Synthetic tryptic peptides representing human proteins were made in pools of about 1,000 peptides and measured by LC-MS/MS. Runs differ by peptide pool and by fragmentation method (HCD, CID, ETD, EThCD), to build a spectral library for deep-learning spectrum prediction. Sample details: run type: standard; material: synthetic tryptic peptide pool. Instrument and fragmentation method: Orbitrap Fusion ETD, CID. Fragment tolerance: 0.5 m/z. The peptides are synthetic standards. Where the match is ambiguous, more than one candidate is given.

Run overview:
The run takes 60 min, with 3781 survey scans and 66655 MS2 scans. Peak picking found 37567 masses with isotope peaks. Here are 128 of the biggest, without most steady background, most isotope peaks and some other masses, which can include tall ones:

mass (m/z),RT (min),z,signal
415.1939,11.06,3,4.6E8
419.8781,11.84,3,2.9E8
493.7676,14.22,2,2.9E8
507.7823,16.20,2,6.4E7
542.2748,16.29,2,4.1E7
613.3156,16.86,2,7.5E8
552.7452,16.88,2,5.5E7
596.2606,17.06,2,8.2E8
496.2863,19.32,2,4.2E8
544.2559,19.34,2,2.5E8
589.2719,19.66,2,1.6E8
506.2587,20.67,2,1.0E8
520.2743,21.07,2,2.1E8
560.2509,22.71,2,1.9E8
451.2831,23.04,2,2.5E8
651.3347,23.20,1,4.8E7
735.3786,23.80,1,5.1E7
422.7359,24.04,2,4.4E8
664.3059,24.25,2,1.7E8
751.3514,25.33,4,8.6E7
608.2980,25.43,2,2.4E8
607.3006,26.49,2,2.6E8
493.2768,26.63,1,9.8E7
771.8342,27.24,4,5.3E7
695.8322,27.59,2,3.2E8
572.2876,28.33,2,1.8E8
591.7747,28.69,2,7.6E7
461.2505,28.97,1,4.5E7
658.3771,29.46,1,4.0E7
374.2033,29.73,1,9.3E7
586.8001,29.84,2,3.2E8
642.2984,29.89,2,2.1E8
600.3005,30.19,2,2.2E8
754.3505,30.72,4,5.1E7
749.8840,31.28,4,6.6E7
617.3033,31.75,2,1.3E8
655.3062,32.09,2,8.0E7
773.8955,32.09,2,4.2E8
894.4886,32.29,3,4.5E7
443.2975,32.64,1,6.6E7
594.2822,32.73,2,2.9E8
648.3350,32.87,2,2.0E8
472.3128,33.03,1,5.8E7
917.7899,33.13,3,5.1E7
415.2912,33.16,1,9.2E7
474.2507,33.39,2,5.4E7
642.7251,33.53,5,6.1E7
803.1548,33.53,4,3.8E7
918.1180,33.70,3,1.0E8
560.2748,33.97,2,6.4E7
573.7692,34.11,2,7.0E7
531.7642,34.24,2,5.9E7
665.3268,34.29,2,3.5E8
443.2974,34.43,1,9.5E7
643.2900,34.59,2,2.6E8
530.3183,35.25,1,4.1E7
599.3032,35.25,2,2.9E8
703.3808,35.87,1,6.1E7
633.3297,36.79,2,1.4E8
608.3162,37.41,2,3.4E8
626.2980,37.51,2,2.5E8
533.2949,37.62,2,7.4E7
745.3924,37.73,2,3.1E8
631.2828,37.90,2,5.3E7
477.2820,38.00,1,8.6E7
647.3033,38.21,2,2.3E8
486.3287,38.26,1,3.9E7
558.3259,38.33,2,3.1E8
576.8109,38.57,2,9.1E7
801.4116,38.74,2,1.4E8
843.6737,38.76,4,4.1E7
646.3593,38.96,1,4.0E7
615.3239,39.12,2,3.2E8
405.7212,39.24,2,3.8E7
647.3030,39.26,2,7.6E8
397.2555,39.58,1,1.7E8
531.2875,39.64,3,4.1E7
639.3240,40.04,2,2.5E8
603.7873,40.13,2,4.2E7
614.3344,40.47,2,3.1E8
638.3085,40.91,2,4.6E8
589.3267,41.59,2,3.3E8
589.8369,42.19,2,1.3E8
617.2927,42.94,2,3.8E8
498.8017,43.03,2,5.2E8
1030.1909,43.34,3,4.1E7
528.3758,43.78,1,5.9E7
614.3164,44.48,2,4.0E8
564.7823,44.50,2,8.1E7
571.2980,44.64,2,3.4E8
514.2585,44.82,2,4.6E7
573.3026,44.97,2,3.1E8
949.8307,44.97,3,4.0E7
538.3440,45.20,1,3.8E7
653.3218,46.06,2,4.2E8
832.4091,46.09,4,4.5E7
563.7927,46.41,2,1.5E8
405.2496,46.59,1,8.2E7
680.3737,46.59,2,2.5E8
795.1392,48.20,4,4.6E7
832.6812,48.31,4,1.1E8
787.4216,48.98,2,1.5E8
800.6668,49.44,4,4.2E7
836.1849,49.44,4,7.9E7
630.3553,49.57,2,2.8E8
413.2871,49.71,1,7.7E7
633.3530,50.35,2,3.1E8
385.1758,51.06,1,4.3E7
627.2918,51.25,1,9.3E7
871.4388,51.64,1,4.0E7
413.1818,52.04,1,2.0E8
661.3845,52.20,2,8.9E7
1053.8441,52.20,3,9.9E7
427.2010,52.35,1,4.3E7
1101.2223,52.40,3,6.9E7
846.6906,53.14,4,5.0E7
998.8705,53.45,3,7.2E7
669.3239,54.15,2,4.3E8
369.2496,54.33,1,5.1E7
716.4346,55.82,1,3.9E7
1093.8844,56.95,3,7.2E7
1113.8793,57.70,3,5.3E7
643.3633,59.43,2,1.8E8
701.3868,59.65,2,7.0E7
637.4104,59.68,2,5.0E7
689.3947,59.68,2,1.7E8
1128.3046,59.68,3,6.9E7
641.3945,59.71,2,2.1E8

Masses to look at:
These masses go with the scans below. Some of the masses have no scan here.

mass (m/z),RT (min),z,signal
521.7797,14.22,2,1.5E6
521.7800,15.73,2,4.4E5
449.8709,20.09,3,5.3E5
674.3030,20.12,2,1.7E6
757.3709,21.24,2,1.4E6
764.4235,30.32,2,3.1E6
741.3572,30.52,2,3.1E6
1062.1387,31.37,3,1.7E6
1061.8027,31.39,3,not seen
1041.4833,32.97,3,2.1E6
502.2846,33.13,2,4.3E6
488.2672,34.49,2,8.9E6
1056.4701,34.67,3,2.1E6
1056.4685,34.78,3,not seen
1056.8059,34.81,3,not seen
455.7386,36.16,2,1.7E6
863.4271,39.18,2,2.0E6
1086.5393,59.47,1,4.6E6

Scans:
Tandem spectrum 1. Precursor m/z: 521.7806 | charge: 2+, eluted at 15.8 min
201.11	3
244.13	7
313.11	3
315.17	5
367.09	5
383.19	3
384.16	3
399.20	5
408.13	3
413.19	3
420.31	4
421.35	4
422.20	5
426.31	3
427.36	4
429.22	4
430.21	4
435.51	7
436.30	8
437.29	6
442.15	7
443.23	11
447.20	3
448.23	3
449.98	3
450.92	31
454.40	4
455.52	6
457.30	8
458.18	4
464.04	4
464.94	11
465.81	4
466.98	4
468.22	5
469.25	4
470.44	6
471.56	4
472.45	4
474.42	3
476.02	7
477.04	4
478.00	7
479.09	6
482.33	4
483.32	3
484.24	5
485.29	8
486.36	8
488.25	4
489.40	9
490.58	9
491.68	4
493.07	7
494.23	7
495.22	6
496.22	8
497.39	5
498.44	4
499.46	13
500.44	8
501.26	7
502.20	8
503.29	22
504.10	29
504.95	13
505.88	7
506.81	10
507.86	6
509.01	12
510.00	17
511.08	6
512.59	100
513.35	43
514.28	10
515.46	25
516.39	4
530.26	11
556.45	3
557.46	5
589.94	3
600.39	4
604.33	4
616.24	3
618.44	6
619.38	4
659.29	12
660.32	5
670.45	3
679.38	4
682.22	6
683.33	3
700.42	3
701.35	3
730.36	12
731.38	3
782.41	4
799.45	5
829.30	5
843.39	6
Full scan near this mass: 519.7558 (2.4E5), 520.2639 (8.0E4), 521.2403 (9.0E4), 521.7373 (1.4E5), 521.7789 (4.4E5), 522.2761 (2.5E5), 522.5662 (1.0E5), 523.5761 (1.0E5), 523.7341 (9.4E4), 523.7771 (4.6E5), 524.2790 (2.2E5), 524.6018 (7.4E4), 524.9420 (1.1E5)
Suggested sequence: ALQAESQAPK
Match probability: 0.99
Alternatives: none
Fragment assignments:
- 244.13: y2
- 313.11: b3
- 315.17: y3
- 443.23: y4
- 485.29: a5
- 496.22: b5-NH3
- 512.59: precursor-H2O++
- 530.26: y5
- 659.29: y6
- 660.32: y6 isotope
- 730.36: y7
- 731.38: y7 isotope
- 799.45: b8

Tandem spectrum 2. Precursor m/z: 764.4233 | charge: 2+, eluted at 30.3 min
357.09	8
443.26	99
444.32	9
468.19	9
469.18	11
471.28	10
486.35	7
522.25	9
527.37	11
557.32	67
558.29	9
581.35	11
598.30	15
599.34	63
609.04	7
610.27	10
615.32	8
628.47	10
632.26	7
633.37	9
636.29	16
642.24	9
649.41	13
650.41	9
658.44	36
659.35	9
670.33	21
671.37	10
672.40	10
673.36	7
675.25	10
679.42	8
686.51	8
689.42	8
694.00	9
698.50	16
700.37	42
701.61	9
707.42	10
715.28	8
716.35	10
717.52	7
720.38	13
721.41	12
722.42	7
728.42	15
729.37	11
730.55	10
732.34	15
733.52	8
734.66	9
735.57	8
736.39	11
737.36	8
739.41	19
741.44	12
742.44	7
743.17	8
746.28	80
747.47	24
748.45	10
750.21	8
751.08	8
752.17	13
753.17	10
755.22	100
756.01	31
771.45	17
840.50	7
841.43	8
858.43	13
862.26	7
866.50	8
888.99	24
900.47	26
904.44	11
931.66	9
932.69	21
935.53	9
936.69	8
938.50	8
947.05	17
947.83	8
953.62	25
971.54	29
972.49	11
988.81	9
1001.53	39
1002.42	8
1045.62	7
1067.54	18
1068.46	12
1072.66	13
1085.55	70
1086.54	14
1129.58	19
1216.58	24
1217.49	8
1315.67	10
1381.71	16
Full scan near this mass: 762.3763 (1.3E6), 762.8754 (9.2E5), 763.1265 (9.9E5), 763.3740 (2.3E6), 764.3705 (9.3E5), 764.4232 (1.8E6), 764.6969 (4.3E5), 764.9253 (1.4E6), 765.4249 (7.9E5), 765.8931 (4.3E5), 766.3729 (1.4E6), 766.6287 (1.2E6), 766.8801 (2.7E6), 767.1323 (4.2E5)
Suggested sequence: LVVSGATETLNPAQK
Match probability: 0.99
Alternatives: none
Fragment assignments:
- 443.26: y4
- 444.32: y4 isotope
- 527.37: b6
- 557.32: y5
- 558.29: y5 isotope
- 609.04: y12++
- 610.27: b7-H2O
- 628.47: b7
- 658.44: y13++
- 670.33: y6
- 671.37: y6 isotope
- 739.41: b8-H2O
- 755.22: precursor-H2O++
- 771.45: y7
- 840.50: b9-H2O
- 841.43: b9-NH3
- 858.43: b9
- 900.47: y8
- 953.62: b10-H2O
- 971.54: b10
- 972.49: b10 isotope
- 1001.53: y9
- 1002.42: y9 isotope
- 1067.54: b11-H2O
- 1068.46: b11-H2O isotope
- 1072.66: y10
- 1085.55: b11
- 1086.54: b11 isotope
- 1129.58: y11
- 1216.58: y12
- 1217.49: y12 isotope
- 1315.67: y13
- 1381.71: b14

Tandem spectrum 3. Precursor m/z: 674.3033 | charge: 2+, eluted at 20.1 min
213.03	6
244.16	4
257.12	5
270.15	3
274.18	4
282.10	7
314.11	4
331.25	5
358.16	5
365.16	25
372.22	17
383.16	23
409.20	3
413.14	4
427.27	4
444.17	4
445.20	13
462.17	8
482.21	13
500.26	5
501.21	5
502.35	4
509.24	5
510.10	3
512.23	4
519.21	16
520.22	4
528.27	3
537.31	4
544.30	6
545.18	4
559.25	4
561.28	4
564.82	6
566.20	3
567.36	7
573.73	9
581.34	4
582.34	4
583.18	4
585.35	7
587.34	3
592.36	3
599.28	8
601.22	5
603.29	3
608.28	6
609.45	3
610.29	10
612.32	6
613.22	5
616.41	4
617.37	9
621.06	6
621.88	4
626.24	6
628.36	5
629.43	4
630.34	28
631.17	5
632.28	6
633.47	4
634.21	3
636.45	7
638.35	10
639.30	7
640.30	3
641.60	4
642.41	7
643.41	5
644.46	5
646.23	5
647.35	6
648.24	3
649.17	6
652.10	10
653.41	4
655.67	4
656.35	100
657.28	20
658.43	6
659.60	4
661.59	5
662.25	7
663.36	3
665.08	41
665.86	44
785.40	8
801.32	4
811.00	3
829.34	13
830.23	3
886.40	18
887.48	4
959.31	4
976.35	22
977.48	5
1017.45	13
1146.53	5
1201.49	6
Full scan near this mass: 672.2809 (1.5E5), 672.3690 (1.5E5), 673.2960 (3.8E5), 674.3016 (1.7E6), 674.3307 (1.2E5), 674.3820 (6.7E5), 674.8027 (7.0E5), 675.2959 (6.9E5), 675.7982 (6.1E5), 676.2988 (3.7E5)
Suggested sequence: NSEMTEHFPQK
Match probability: 0.99
Alternatives: none
Fragment assignments:
- 257.12: y2-H2O
- 314.11: b3-NH3
- 331.25: b3
- 372.22: y3
- 444.17: b4-H2O
- 445.20: b4-NH3
- 462.17: b4
- 519.21: y4
- 520.22: y4 isotope
- 573.73: y9++
- 617.37: y10++
- 638.35: y5-H2O
- 656.35: y5
- 657.28: y5 isotope
- 665.08: precursor-H2O++
- 785.40: y6
- 829.34: b7
- 830.23: b7 isotope
- 886.40: y7
- 887.48: y7 isotope
- 959.31: b8-NH3
- 976.35: b8
- 977.48: b8 isotope
- 1017.45: y8
- 1146.53: y9
- 1201.49: b10

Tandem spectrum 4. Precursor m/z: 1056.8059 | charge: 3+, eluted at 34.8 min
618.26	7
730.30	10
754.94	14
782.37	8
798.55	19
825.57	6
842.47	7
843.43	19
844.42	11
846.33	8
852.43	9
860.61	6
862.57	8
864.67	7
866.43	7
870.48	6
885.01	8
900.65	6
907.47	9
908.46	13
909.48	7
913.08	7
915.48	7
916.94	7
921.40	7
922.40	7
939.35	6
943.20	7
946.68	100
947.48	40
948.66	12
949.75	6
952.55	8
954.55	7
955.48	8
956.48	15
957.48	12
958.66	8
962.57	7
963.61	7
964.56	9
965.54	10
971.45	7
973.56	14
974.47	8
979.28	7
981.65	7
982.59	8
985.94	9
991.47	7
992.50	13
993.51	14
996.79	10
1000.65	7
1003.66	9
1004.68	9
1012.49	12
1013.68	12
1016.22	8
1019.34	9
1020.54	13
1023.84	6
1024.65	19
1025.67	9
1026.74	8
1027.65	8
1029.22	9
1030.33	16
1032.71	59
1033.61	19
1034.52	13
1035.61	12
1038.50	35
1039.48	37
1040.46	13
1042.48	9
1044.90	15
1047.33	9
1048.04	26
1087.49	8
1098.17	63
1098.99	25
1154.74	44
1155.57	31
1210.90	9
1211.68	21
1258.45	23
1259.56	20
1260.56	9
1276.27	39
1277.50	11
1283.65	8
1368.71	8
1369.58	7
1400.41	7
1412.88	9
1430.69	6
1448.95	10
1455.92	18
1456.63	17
Suggested sequence: QESSGEEIIMGDPAQSPESKDSTEMSLER as its M+1 isotope
Match probability: 0.90
Alternatives: none
Fragment assignments:
- 730.30: b7-NH3
- 798.55: y14++
- 843.43: b8-NH3
- 844.42: b8-NH3 isotope
- 862.57: y15++
- 946.68: y17++
- 952.55: y8
- 955.48: b9-H2O
- 956.48: b9-NH3
- 973.56: b9
- 974.47: b9 isotope
- 1032.71: y19++
- 1087.49: b10-NH3
- 1098.17: y20++
- 1154.74: y21++
- 1368.71: y25++
- 1455.92: y27++

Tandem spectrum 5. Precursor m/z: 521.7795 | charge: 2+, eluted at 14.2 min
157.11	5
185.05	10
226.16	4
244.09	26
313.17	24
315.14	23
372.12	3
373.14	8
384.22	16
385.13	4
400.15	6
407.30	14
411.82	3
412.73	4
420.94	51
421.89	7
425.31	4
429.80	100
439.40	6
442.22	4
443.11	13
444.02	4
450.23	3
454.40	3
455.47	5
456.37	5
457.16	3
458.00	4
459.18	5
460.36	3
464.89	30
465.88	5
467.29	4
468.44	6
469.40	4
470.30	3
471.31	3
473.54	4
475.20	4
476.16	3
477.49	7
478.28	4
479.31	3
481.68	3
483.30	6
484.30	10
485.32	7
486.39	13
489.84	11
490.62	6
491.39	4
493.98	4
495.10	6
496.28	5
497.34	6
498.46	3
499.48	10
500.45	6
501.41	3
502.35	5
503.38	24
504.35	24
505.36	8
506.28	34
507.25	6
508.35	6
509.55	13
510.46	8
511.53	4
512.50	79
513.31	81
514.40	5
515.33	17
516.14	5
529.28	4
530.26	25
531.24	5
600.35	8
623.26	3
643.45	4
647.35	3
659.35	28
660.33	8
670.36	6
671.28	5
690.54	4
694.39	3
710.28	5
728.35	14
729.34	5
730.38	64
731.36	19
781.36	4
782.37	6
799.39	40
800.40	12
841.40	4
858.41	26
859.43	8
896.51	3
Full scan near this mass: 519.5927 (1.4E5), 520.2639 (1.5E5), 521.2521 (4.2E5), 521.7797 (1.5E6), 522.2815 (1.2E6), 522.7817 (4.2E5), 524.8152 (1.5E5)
Same precursor as scan 1, but 2 min earlier. Shared peaks include scan 1's b3, b8, y2, y3, y4, y5, y6 and y7.
Suggested sequence: ALQAESQAPK
Match probability: 0.99
Alternatives: none
Fragment assignments:
- 157.11: a2
- 185.05: b2
- 226.16: y2-H2O
- 244.09: y2
- 313.17: b3
- 315.14: y3
- 384.22: b4
- 385.13: b4 isotope
- 420.94: y8-H2O++
- 429.80: y8++
- 443.11: y4
- 444.02: y4 isotope
- 486.39: y9++
- 512.50: precursor-H2O++
- 530.26: y5
- 531.24: y5 isotope
- 600.35: b6
- 659.35: y6
- 660.33: y6 isotope
- 710.28: b7-H2O
- 728.35: b7
- 729.34: b7 isotope
- 730.38: y7
- 731.36: y7 isotope
- 781.36: b8-H2O
- 782.37: b8-NH3
- 799.39: b8
- 800.40: b8 isotope
- 841.40: y8-NH3
- 858.41: y8
- 859.43: y8 isotope
- 896.51: b9

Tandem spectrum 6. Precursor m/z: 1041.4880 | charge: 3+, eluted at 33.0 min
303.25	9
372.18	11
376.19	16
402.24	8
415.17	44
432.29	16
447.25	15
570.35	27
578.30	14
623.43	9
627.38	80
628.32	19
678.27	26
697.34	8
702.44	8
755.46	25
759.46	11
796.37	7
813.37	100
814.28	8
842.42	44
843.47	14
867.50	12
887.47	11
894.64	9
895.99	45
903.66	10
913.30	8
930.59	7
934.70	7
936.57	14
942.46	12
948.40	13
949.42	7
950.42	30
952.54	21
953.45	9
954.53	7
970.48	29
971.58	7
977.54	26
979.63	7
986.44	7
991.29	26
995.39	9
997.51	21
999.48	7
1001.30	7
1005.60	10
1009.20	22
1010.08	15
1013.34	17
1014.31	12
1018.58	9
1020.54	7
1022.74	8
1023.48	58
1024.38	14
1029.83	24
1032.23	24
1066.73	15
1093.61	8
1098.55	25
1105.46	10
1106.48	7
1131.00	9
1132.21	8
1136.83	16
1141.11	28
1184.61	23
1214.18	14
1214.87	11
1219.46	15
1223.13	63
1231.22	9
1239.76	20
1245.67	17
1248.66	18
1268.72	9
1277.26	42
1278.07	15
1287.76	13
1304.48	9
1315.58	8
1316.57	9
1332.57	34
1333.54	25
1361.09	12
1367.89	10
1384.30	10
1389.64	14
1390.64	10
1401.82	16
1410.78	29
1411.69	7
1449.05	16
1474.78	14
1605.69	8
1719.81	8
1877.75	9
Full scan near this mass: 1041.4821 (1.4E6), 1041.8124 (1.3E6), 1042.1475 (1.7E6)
Suggested sequence: IFQC[Carbamidomethyl]EPSENNLGSENSAFQQSQGPAVQR
Match probability: 0.90
Alternatives: none
Fragment assignments:
- 303.25: y2
- 372.18: b3-NH3
- 402.24: y3
- 570.35: y5
- 623.43: y11++
- 627.38: y6
- 628.32: y6 isotope
- 678.27: b5
- 702.44: y13++
- 755.46: y7
- 759.46: y14++
- 842.42: y8
- 843.47: y8 isotope
- 867.50: y16++
- 895.99: y17++
- 930.59: b17-H2O++
- 952.54: y18++ or y9-H2O
- 970.48: y9
- 971.58: y9 isotope
- 991.29: b8
- 1066.73: y20++
- 1098.55: y10
- 1105.46: b9
- 1106.48: b9 isotope
- 1131.00: y21++
- 1141.11: b20++
- 1184.61: b21++
- 1214.18: y23-H2O++
- 1219.46: b10
- 1223.13: y23++
- 1239.76: b22-H2O++
- 1245.67: y11
- 1248.66: b22++
- 1277.26: b23++
- 1287.76: y24++
- 1315.58: b11-NH3
- 1316.57: y12 or b24-H2O++
- 1332.57: b11
- 1333.54: b11 isotope
- 1361.09: b25++
- 1367.89: y25++
- 1389.64: b12
- 1390.64: b12 isotope
- 1401.82: b26-H2O++
- 1410.78: b26++
- 1474.78: b27++
- 1605.69: b14
- 1719.81: b15
- 1877.75: b17

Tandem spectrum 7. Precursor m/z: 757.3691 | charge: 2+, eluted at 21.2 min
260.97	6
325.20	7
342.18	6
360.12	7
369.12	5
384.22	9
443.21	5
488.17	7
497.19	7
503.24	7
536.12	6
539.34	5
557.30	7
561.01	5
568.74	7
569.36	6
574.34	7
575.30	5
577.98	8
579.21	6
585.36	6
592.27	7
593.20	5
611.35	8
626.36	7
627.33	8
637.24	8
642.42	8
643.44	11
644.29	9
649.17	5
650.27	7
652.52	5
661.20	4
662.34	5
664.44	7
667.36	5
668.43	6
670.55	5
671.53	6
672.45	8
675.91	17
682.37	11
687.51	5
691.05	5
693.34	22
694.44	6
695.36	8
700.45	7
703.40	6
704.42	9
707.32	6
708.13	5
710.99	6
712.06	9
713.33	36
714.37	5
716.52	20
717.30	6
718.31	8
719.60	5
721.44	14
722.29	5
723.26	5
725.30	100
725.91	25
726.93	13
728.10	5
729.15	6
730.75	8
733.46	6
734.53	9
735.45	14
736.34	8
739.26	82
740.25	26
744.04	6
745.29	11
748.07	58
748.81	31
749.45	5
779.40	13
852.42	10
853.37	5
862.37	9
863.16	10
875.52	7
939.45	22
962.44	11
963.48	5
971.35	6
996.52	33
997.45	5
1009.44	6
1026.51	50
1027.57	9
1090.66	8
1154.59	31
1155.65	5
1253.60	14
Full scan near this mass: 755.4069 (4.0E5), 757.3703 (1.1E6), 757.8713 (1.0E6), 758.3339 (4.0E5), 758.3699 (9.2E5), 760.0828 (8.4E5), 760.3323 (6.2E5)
Suggested sequence: YPVQSSTNTM[Oxidation]TIR
Match probability: 0.99
Alternatives: none
Fragment assignments:
- 342.18: b3-H2O
- 360.12: b3
- 488.17: b4
- 557.30: b5-H2O
- 575.30: b5
- 627.33: y11++
- 637.24: y5
- 662.34: b6
- 675.91: y12++
- 745.29: b7-H2O
- 748.07: precursor-H2O++
- 852.42: y7
- 853.37: y7 isotope
- 939.45: y8
- 1009.44: y9-NH3
- 1026.51: y9
- 1027.57: y9 isotope
- 1154.59: y10
- 1155.65: y10 isotope
- 1253.60: y11

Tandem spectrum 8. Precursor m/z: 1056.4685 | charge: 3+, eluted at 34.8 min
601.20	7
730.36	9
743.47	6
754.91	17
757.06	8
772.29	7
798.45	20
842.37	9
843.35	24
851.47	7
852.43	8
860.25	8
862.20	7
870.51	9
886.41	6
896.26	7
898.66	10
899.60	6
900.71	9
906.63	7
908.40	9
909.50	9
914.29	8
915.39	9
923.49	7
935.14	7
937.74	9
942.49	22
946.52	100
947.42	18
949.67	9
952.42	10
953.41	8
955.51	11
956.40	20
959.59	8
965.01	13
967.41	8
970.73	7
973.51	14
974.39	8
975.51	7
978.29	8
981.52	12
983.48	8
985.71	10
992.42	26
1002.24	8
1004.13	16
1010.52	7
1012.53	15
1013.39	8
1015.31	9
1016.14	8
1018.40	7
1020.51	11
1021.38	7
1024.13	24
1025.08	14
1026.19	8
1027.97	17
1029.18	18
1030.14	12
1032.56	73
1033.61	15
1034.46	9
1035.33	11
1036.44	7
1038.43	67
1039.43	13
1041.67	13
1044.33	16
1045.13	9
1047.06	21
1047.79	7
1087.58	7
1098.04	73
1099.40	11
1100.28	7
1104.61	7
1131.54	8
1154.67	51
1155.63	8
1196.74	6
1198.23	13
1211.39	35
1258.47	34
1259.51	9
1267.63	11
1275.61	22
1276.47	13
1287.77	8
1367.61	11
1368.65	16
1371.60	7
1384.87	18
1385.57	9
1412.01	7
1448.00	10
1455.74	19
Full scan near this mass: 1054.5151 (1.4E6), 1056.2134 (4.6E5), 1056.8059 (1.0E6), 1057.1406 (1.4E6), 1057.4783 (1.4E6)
Suggested sequence: QESSGEEIIMGDPAQSPESKDSTEMSLER
Match probability: 0.99
Alternatives: none
Fragment assignments:
- 601.20: b6-NH3
- 798.45: y14++
- 842.37: b8-H2O
- 843.35: b8-NH3
- 860.25: b8
- 946.52: y17++
- 952.42: y8
- 955.51: b9-H2O
- 956.40: b9-NH3
- 973.51: b9
- 974.39: b9 isotope
- 1004.13: y18++
- 1032.56: y19++
- 1098.04: y20++
- 1104.61: b10
- 1154.67: y21++
- 1211.39: y22++
- 1275.61: y23++
- 1368.65: y25++
- 1455.74: y27++

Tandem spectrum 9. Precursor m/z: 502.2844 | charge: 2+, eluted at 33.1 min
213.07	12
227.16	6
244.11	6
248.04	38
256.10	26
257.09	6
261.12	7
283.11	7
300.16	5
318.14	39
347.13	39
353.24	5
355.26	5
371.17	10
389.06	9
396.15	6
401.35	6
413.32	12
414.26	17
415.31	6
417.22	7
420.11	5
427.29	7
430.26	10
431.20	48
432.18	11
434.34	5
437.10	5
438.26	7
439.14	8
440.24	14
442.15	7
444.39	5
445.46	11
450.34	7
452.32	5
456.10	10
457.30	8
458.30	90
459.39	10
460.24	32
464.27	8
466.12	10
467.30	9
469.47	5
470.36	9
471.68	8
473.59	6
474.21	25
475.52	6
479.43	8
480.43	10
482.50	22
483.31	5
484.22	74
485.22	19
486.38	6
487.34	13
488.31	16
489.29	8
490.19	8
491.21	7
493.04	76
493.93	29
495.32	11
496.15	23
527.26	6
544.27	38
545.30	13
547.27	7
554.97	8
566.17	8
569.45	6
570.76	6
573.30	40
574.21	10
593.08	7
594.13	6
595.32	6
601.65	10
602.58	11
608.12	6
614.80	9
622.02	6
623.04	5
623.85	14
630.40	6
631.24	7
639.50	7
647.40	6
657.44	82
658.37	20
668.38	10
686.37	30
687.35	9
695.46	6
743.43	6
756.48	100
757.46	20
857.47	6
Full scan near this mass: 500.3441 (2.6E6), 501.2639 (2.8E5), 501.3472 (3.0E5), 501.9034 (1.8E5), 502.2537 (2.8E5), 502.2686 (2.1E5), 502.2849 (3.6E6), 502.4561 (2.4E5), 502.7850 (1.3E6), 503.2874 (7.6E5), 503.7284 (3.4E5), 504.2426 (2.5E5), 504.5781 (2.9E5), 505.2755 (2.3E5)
Suggested sequence: SC[Carbamidomethyl]VLILGNK
Match probability: 0.99
Alternatives: none
Fragment assignments:
- 244.11: y2-NH3
- 248.04: b2
- 261.12: y2
- 300.16: y3-H2O
- 318.14: y3
- 347.13: b3
- 414.26: y4-NH3
- 415.31: y4-NH3 isotope
- 431.20: y4
- 432.18: y4 isotope
- 442.15: b4-H2O
- 460.24: b4
- 493.04: precursor-H2O++
- 527.26: y5-NH3
- 544.27: y5
- 545.30: y5 isotope
- 573.30: b5
- 574.21: b5 isotope
- 657.44: y6
- 658.37: y6 isotope
- 668.38: b6-H2O
- 686.37: b6
- 687.35: b6 isotope
- 743.43: b7
- 756.48: y7
- 757.46: y7 isotope
- 857.47: b8

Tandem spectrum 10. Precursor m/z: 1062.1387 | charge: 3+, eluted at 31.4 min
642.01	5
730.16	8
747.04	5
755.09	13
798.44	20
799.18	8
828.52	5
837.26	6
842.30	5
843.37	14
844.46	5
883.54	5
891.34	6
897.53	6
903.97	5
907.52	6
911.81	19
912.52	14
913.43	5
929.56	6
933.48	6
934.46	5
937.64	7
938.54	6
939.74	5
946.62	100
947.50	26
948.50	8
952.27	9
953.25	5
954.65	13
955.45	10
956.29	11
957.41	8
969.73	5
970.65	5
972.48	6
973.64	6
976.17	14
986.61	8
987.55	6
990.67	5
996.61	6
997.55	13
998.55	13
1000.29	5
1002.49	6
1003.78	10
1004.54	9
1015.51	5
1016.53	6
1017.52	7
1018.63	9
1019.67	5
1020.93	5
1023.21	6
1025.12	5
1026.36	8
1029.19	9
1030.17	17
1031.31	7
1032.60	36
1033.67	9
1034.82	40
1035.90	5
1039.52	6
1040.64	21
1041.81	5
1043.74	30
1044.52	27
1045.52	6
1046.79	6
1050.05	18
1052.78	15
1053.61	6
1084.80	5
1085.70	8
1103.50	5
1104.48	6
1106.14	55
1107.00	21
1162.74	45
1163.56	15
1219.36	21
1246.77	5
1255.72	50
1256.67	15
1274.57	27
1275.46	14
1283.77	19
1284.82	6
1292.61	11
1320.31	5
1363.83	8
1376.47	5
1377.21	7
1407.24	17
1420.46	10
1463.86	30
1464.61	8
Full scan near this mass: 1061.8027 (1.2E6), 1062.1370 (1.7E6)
Suggested sequence: QESSGEEIIM[Oxidation]GDPAQSPESKDSTEMSLER as its M+1 isotope
Match probability: 0.99
Alternatives: none
Fragment assignments:
- 730.16: b7-NH3
- 755.09: y13++
- 798.44: y14++
- 843.37: b8-NH3
- 844.46: b8-NH3 isotope
- 946.62: y17++
- 952.27: y8
- 953.25: y8 isotope
- 1032.60: y19++
- 1050.05: b20-H2O++
- 1106.14: y20++
- 1162.74: y21++
- 1219.36: y22++
- 1274.57: b12-H2O or y23-H2O++
- 1283.77: y23++
- 1292.61: b12
- 1420.46: y26++
- 1463.86: y27++

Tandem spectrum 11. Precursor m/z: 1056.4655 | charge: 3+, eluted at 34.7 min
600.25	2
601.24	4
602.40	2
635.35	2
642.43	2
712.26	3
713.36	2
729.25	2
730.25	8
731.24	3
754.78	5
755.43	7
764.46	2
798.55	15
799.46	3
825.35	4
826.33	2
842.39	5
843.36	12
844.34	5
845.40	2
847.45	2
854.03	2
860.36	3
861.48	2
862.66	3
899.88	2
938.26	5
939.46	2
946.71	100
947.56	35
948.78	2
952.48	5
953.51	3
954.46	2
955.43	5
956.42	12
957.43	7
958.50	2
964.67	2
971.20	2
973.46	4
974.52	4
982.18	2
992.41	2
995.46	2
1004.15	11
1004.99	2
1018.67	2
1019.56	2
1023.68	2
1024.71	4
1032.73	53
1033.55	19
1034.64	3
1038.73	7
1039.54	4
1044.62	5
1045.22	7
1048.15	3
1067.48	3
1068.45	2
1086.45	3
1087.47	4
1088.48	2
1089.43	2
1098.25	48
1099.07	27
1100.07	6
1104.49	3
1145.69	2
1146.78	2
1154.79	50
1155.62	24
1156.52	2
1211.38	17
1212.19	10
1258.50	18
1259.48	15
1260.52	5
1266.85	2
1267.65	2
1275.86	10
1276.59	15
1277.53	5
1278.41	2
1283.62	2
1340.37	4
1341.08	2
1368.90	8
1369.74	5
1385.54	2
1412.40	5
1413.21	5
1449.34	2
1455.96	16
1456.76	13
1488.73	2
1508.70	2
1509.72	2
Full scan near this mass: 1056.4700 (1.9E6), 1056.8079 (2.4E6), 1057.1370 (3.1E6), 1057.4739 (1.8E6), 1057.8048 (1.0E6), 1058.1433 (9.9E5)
The same precursor as scan 8 and at about the same time. The peaks in common include that scan's y17++, y18++, y19++, y20++, y21++, y22++, y23++ and y27++.
Suggested sequence: QESSGEEIIMGDPAQSPESKDSTEMSLER
Match probability: 0.90
Alternatives: none
Fragment assignments:
- 601.24: b6-NH3
- 602.40: b6-NH3 isotope
- 729.25: b7-H2O
- 730.25: b7-NH3
- 731.24: b7-NH3 isotope
- 798.55: y14++
- 842.39: b8-H2O
- 843.36: b8-NH3
- 844.34: b8-NH3 isotope
- 860.36: b8
- 861.48: b8 isotope
- 946.71: y17++
- 952.48: y8
- 953.51: y8 isotope
- 955.43: b9-H2O
- 956.42: b9-NH3
- 957.43: b9-NH3 isotope
- 973.46: b9
- 1004.15: y18++
- 1032.73: y19++
- 1067.48: y9
- 1068.45: y9 isotope
- 1086.45: b10-H2O
- 1087.47: b10-NH3
- 1088.48: b10-NH3 isotope
- 1098.25: y20++
- 1104.49: b10
- 1154.79: y21++
- 1211.38: y22++
- 1275.86: y23++
- 1276.59: b12
- 1277.53: b12 isotope
- 1455.96: y27++
- 1508.70: y13
- 1509.72: y13 isotope

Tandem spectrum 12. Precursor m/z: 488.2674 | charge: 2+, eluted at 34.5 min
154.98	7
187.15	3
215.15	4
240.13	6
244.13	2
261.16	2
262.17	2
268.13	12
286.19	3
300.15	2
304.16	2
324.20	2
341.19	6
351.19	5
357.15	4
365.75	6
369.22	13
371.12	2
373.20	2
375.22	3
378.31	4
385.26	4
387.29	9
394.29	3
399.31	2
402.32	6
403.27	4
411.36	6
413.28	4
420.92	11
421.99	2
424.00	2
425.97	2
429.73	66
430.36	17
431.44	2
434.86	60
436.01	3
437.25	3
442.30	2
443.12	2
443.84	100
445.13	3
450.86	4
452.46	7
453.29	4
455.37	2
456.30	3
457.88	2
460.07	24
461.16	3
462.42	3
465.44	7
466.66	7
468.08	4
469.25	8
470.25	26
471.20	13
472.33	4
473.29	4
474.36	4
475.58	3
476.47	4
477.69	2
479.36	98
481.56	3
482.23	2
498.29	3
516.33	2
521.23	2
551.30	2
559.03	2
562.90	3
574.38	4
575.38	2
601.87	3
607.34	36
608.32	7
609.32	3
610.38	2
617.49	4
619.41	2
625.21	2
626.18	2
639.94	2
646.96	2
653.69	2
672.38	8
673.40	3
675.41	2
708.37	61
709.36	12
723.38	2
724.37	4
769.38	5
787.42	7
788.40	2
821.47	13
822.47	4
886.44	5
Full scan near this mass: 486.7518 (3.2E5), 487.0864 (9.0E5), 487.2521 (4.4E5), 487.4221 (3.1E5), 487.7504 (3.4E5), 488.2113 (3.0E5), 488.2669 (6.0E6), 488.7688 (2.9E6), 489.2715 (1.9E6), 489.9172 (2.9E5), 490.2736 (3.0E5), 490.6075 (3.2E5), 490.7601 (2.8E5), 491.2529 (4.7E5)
Suggested sequence: GPLTFRDVA
Match probability: 0.99
Alternatives: none
Fragment assignments:
- 240.13: a3
- 268.13: b3
- 286.19: y3-H2O
- 304.16: y3
- 351.19: b4-H2O
- 369.22: b4
- 443.84: b8++
- 460.07: y8++ or y4
- 479.36: precursor-H2O++
- 498.29: b5-H2O
- 516.33: b5
- 607.34: y5
- 608.32: y5 isotope
- 672.38: b6
- 673.40: b6 isotope
- 708.37: y6
- 709.36: y6 isotope
- 769.38: b7-H2O
- 787.42: b7
- 788.40: b7 isotope
- 821.47: y7
- 822.47: y7 isotope
- 886.44: b8

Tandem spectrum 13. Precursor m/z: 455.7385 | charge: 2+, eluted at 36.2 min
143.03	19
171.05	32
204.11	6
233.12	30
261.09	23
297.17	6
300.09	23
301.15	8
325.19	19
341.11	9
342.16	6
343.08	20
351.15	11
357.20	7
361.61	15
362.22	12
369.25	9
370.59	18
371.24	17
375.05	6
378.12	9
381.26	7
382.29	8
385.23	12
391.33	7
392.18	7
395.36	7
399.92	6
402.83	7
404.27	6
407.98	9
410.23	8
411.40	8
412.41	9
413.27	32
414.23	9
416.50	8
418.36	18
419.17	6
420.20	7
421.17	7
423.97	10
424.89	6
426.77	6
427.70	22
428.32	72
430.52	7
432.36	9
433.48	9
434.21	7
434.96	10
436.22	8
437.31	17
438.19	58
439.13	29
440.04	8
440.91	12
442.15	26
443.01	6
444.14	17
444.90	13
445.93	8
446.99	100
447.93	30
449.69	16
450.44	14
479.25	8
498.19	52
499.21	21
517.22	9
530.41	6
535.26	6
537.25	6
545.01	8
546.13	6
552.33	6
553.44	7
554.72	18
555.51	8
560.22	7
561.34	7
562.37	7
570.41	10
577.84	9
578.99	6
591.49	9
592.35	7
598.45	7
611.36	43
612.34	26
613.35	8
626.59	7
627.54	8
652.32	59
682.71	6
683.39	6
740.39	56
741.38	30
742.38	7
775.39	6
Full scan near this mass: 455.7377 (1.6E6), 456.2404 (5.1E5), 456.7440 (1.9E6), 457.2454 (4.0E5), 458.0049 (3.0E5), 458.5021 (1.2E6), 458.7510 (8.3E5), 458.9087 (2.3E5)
Suggested sequence: GLELFM[Oxidation]GK
Match probability: 0.99
Alternatives: none
Fragment assignments:
- 143.03: a2
- 171.05: b2
- 204.11: y2
- 300.09: b3
- 351.15: y3
- 413.27: b4
- 414.23: b4 isotope
- 446.99: precursor-H2O++
- 498.19: y4
- 499.21: y4 isotope
- 560.22: b5
- 611.36: y5
- 740.39: y6
- 741.38: y6 isotope

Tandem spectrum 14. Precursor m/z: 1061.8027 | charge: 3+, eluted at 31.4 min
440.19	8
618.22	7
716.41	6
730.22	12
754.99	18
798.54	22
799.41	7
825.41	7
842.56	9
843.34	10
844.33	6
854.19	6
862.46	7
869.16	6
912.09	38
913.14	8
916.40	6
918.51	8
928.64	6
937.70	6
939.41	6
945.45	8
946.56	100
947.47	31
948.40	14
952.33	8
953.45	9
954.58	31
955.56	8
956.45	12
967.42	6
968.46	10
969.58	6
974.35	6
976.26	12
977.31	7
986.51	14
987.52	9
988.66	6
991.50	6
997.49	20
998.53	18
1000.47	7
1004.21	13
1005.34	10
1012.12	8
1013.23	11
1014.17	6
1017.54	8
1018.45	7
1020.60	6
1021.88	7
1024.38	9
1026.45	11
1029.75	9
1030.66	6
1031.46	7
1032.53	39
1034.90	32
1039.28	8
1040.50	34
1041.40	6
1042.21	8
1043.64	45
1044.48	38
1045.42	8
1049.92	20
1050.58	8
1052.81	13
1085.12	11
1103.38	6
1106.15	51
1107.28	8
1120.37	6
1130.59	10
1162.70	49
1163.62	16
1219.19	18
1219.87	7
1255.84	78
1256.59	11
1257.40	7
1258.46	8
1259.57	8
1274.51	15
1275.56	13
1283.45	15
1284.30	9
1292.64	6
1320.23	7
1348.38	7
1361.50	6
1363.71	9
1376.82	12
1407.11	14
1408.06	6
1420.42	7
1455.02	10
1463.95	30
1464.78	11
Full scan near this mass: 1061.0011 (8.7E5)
Against scan 8, this peptide measures about 16.00 Da heavier. The peaks in common include scan 8's y8, y14++, y17++, y18++ and y19++. Shifted by that mass, divided by the ion's charge: scan 8's b10 to 1120.37, y20++ to 1106.15, y21++ to 1162.70, y22++ to 1219.19, y23++ to 1283.45.
Suggested sequence: QESSGEEIIM[Oxidation]GDPAQSPESKDSTEMSLER
Match probability: 0.99
Alternatives: none
Fragment assignments:
- 618.22: b6
- 730.22: b7-NH3
- 754.99: y13++
- 798.54: y14++
- 843.34: b8-NH3
- 844.33: b8-NH3 isotope
- 862.46: y15++
- 945.45: a9
- 946.56: y17++
- 952.33: y8
- 956.45: b9-NH3
- 976.26: y27+++
- 1004.21: y18++
- 1032.53: y19++
- 1049.92: b20-H2O++
- 1103.38: b10-NH3
- 1106.15: y20++
- 1120.37: b10
- 1162.70: y21++
- 1219.19: y22++
- 1274.51: b12-H2O or y23-H2O++
- 1283.45: y23++
- 1292.64: b12
- 1348.38: y24++
- 1376.82: y25++
- 1420.42: y26++
- 1463.95: y27++

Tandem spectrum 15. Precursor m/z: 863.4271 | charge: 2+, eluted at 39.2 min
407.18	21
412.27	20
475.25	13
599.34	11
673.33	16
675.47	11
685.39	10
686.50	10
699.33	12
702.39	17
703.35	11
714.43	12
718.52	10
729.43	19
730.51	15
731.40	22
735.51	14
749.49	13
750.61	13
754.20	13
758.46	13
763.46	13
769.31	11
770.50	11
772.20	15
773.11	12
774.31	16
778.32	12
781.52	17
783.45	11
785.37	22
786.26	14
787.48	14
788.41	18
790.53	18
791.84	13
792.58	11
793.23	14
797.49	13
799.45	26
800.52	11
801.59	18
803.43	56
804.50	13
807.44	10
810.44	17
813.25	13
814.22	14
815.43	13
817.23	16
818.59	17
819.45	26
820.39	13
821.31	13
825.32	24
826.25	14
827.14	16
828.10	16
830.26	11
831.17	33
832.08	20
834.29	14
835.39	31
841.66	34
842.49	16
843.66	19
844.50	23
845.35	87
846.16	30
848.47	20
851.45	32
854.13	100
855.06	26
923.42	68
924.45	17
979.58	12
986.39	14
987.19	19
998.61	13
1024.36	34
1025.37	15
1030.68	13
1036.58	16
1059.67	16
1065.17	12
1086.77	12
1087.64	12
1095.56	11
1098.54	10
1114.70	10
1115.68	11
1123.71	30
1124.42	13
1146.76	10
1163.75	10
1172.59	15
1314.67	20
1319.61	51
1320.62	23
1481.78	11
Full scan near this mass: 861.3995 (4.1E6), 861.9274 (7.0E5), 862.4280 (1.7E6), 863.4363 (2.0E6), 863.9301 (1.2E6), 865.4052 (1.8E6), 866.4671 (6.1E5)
Suggested sequence: LKESLMTPGSGAFPYQ
Match probability: 0.90
Alternatives: none
Fragment assignments:
- 407.18: y3
- 685.39: b6-NH3
- 702.39: b6
- 769.31: y7
- 785.37: b7-H2O
- 803.43: b7
- 804.50: b7 isotope
- 854.13: precursor-H2O++
- 923.42: y9
- 924.45: y9 isotope
- 1024.36: y10
- 1025.37: y10 isotope
- 1172.59: b12
- 1319.61: b13
- 1320.62: b13 isotope

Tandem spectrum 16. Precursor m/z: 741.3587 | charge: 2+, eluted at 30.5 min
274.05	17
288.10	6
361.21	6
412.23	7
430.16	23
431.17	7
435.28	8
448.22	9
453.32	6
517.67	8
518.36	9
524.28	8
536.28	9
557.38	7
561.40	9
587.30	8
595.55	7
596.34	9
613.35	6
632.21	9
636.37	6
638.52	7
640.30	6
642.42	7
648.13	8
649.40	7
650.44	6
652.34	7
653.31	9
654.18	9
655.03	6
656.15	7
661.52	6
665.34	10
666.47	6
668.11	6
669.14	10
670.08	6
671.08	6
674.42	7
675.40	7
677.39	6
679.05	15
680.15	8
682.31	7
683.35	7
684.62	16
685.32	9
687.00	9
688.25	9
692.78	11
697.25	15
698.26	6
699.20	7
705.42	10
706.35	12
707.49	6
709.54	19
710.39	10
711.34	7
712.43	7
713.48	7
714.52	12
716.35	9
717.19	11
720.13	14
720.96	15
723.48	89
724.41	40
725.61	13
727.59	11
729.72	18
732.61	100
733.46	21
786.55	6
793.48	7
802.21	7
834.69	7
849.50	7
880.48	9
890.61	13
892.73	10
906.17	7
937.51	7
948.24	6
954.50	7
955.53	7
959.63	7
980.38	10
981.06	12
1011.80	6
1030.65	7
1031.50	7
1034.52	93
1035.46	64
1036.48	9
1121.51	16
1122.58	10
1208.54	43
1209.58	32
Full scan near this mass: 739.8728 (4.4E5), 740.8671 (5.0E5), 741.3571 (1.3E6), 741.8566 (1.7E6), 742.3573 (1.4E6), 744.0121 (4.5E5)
Suggested sequence: LC[Carbamidomethyl]SSPGSQETFLR
Match probability: 0.99
Alternatives: none
Fragment assignments:
- 274.05: b2
- 288.10: y2
- 361.21: b3
- 430.16: b4-H2O
- 431.17: b4-H2O isotope
- 435.28: y3
- 448.22: b4
- 536.28: y4
- 561.40: y10++
- 665.34: y5
- 732.61: precursor-H2O++
- 793.48: y6
- 880.48: y7
- 937.51: y8
- 1034.52: y9
- 1035.46: y9 isotope
- 1121.51: y10
- 1122.58: y10 isotope
- 1208.54: y11
- 1209.58: y11 isotope

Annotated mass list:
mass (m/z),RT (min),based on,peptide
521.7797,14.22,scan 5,ALQAESQAPK
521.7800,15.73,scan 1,ALQAESQAPK
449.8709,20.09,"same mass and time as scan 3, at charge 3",NSEMTEHFPQK
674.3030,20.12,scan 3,NSEMTEHFPQK
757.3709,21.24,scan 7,YPVQSSTNTM[Oxidation]TIR
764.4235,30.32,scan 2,LVVSGATETLNPAQK
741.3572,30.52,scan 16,LC[Carbamidomethyl]SSPGSQETFLR
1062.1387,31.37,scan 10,QESSGEEIIM[Oxidation]GDPAQSPESKDSTEMSLER as its M+1 isotope
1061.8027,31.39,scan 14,QESSGEEIIM[Oxidation]GDPAQSPESKDSTEMSLER
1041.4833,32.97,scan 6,IFQC[Carbamidomethyl]EPSENNLGSENSAFQQSQGPAVQR
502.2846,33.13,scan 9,SC[Carbamidomethyl]VLILGNK
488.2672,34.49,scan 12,GPLTFRDVA
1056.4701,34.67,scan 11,QESSGEEIIMGDPAQSPESKDSTEMSLER
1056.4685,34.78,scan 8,QESSGEEIIMGDPAQSPESKDSTEMSLER
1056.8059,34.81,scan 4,QESSGEEIIMGDPAQSPESKDSTEMSLER as its M+1 isotope
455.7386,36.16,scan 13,GLELFM[Oxidation]GK
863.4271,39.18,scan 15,LKESLMTPGSGAFPYQ
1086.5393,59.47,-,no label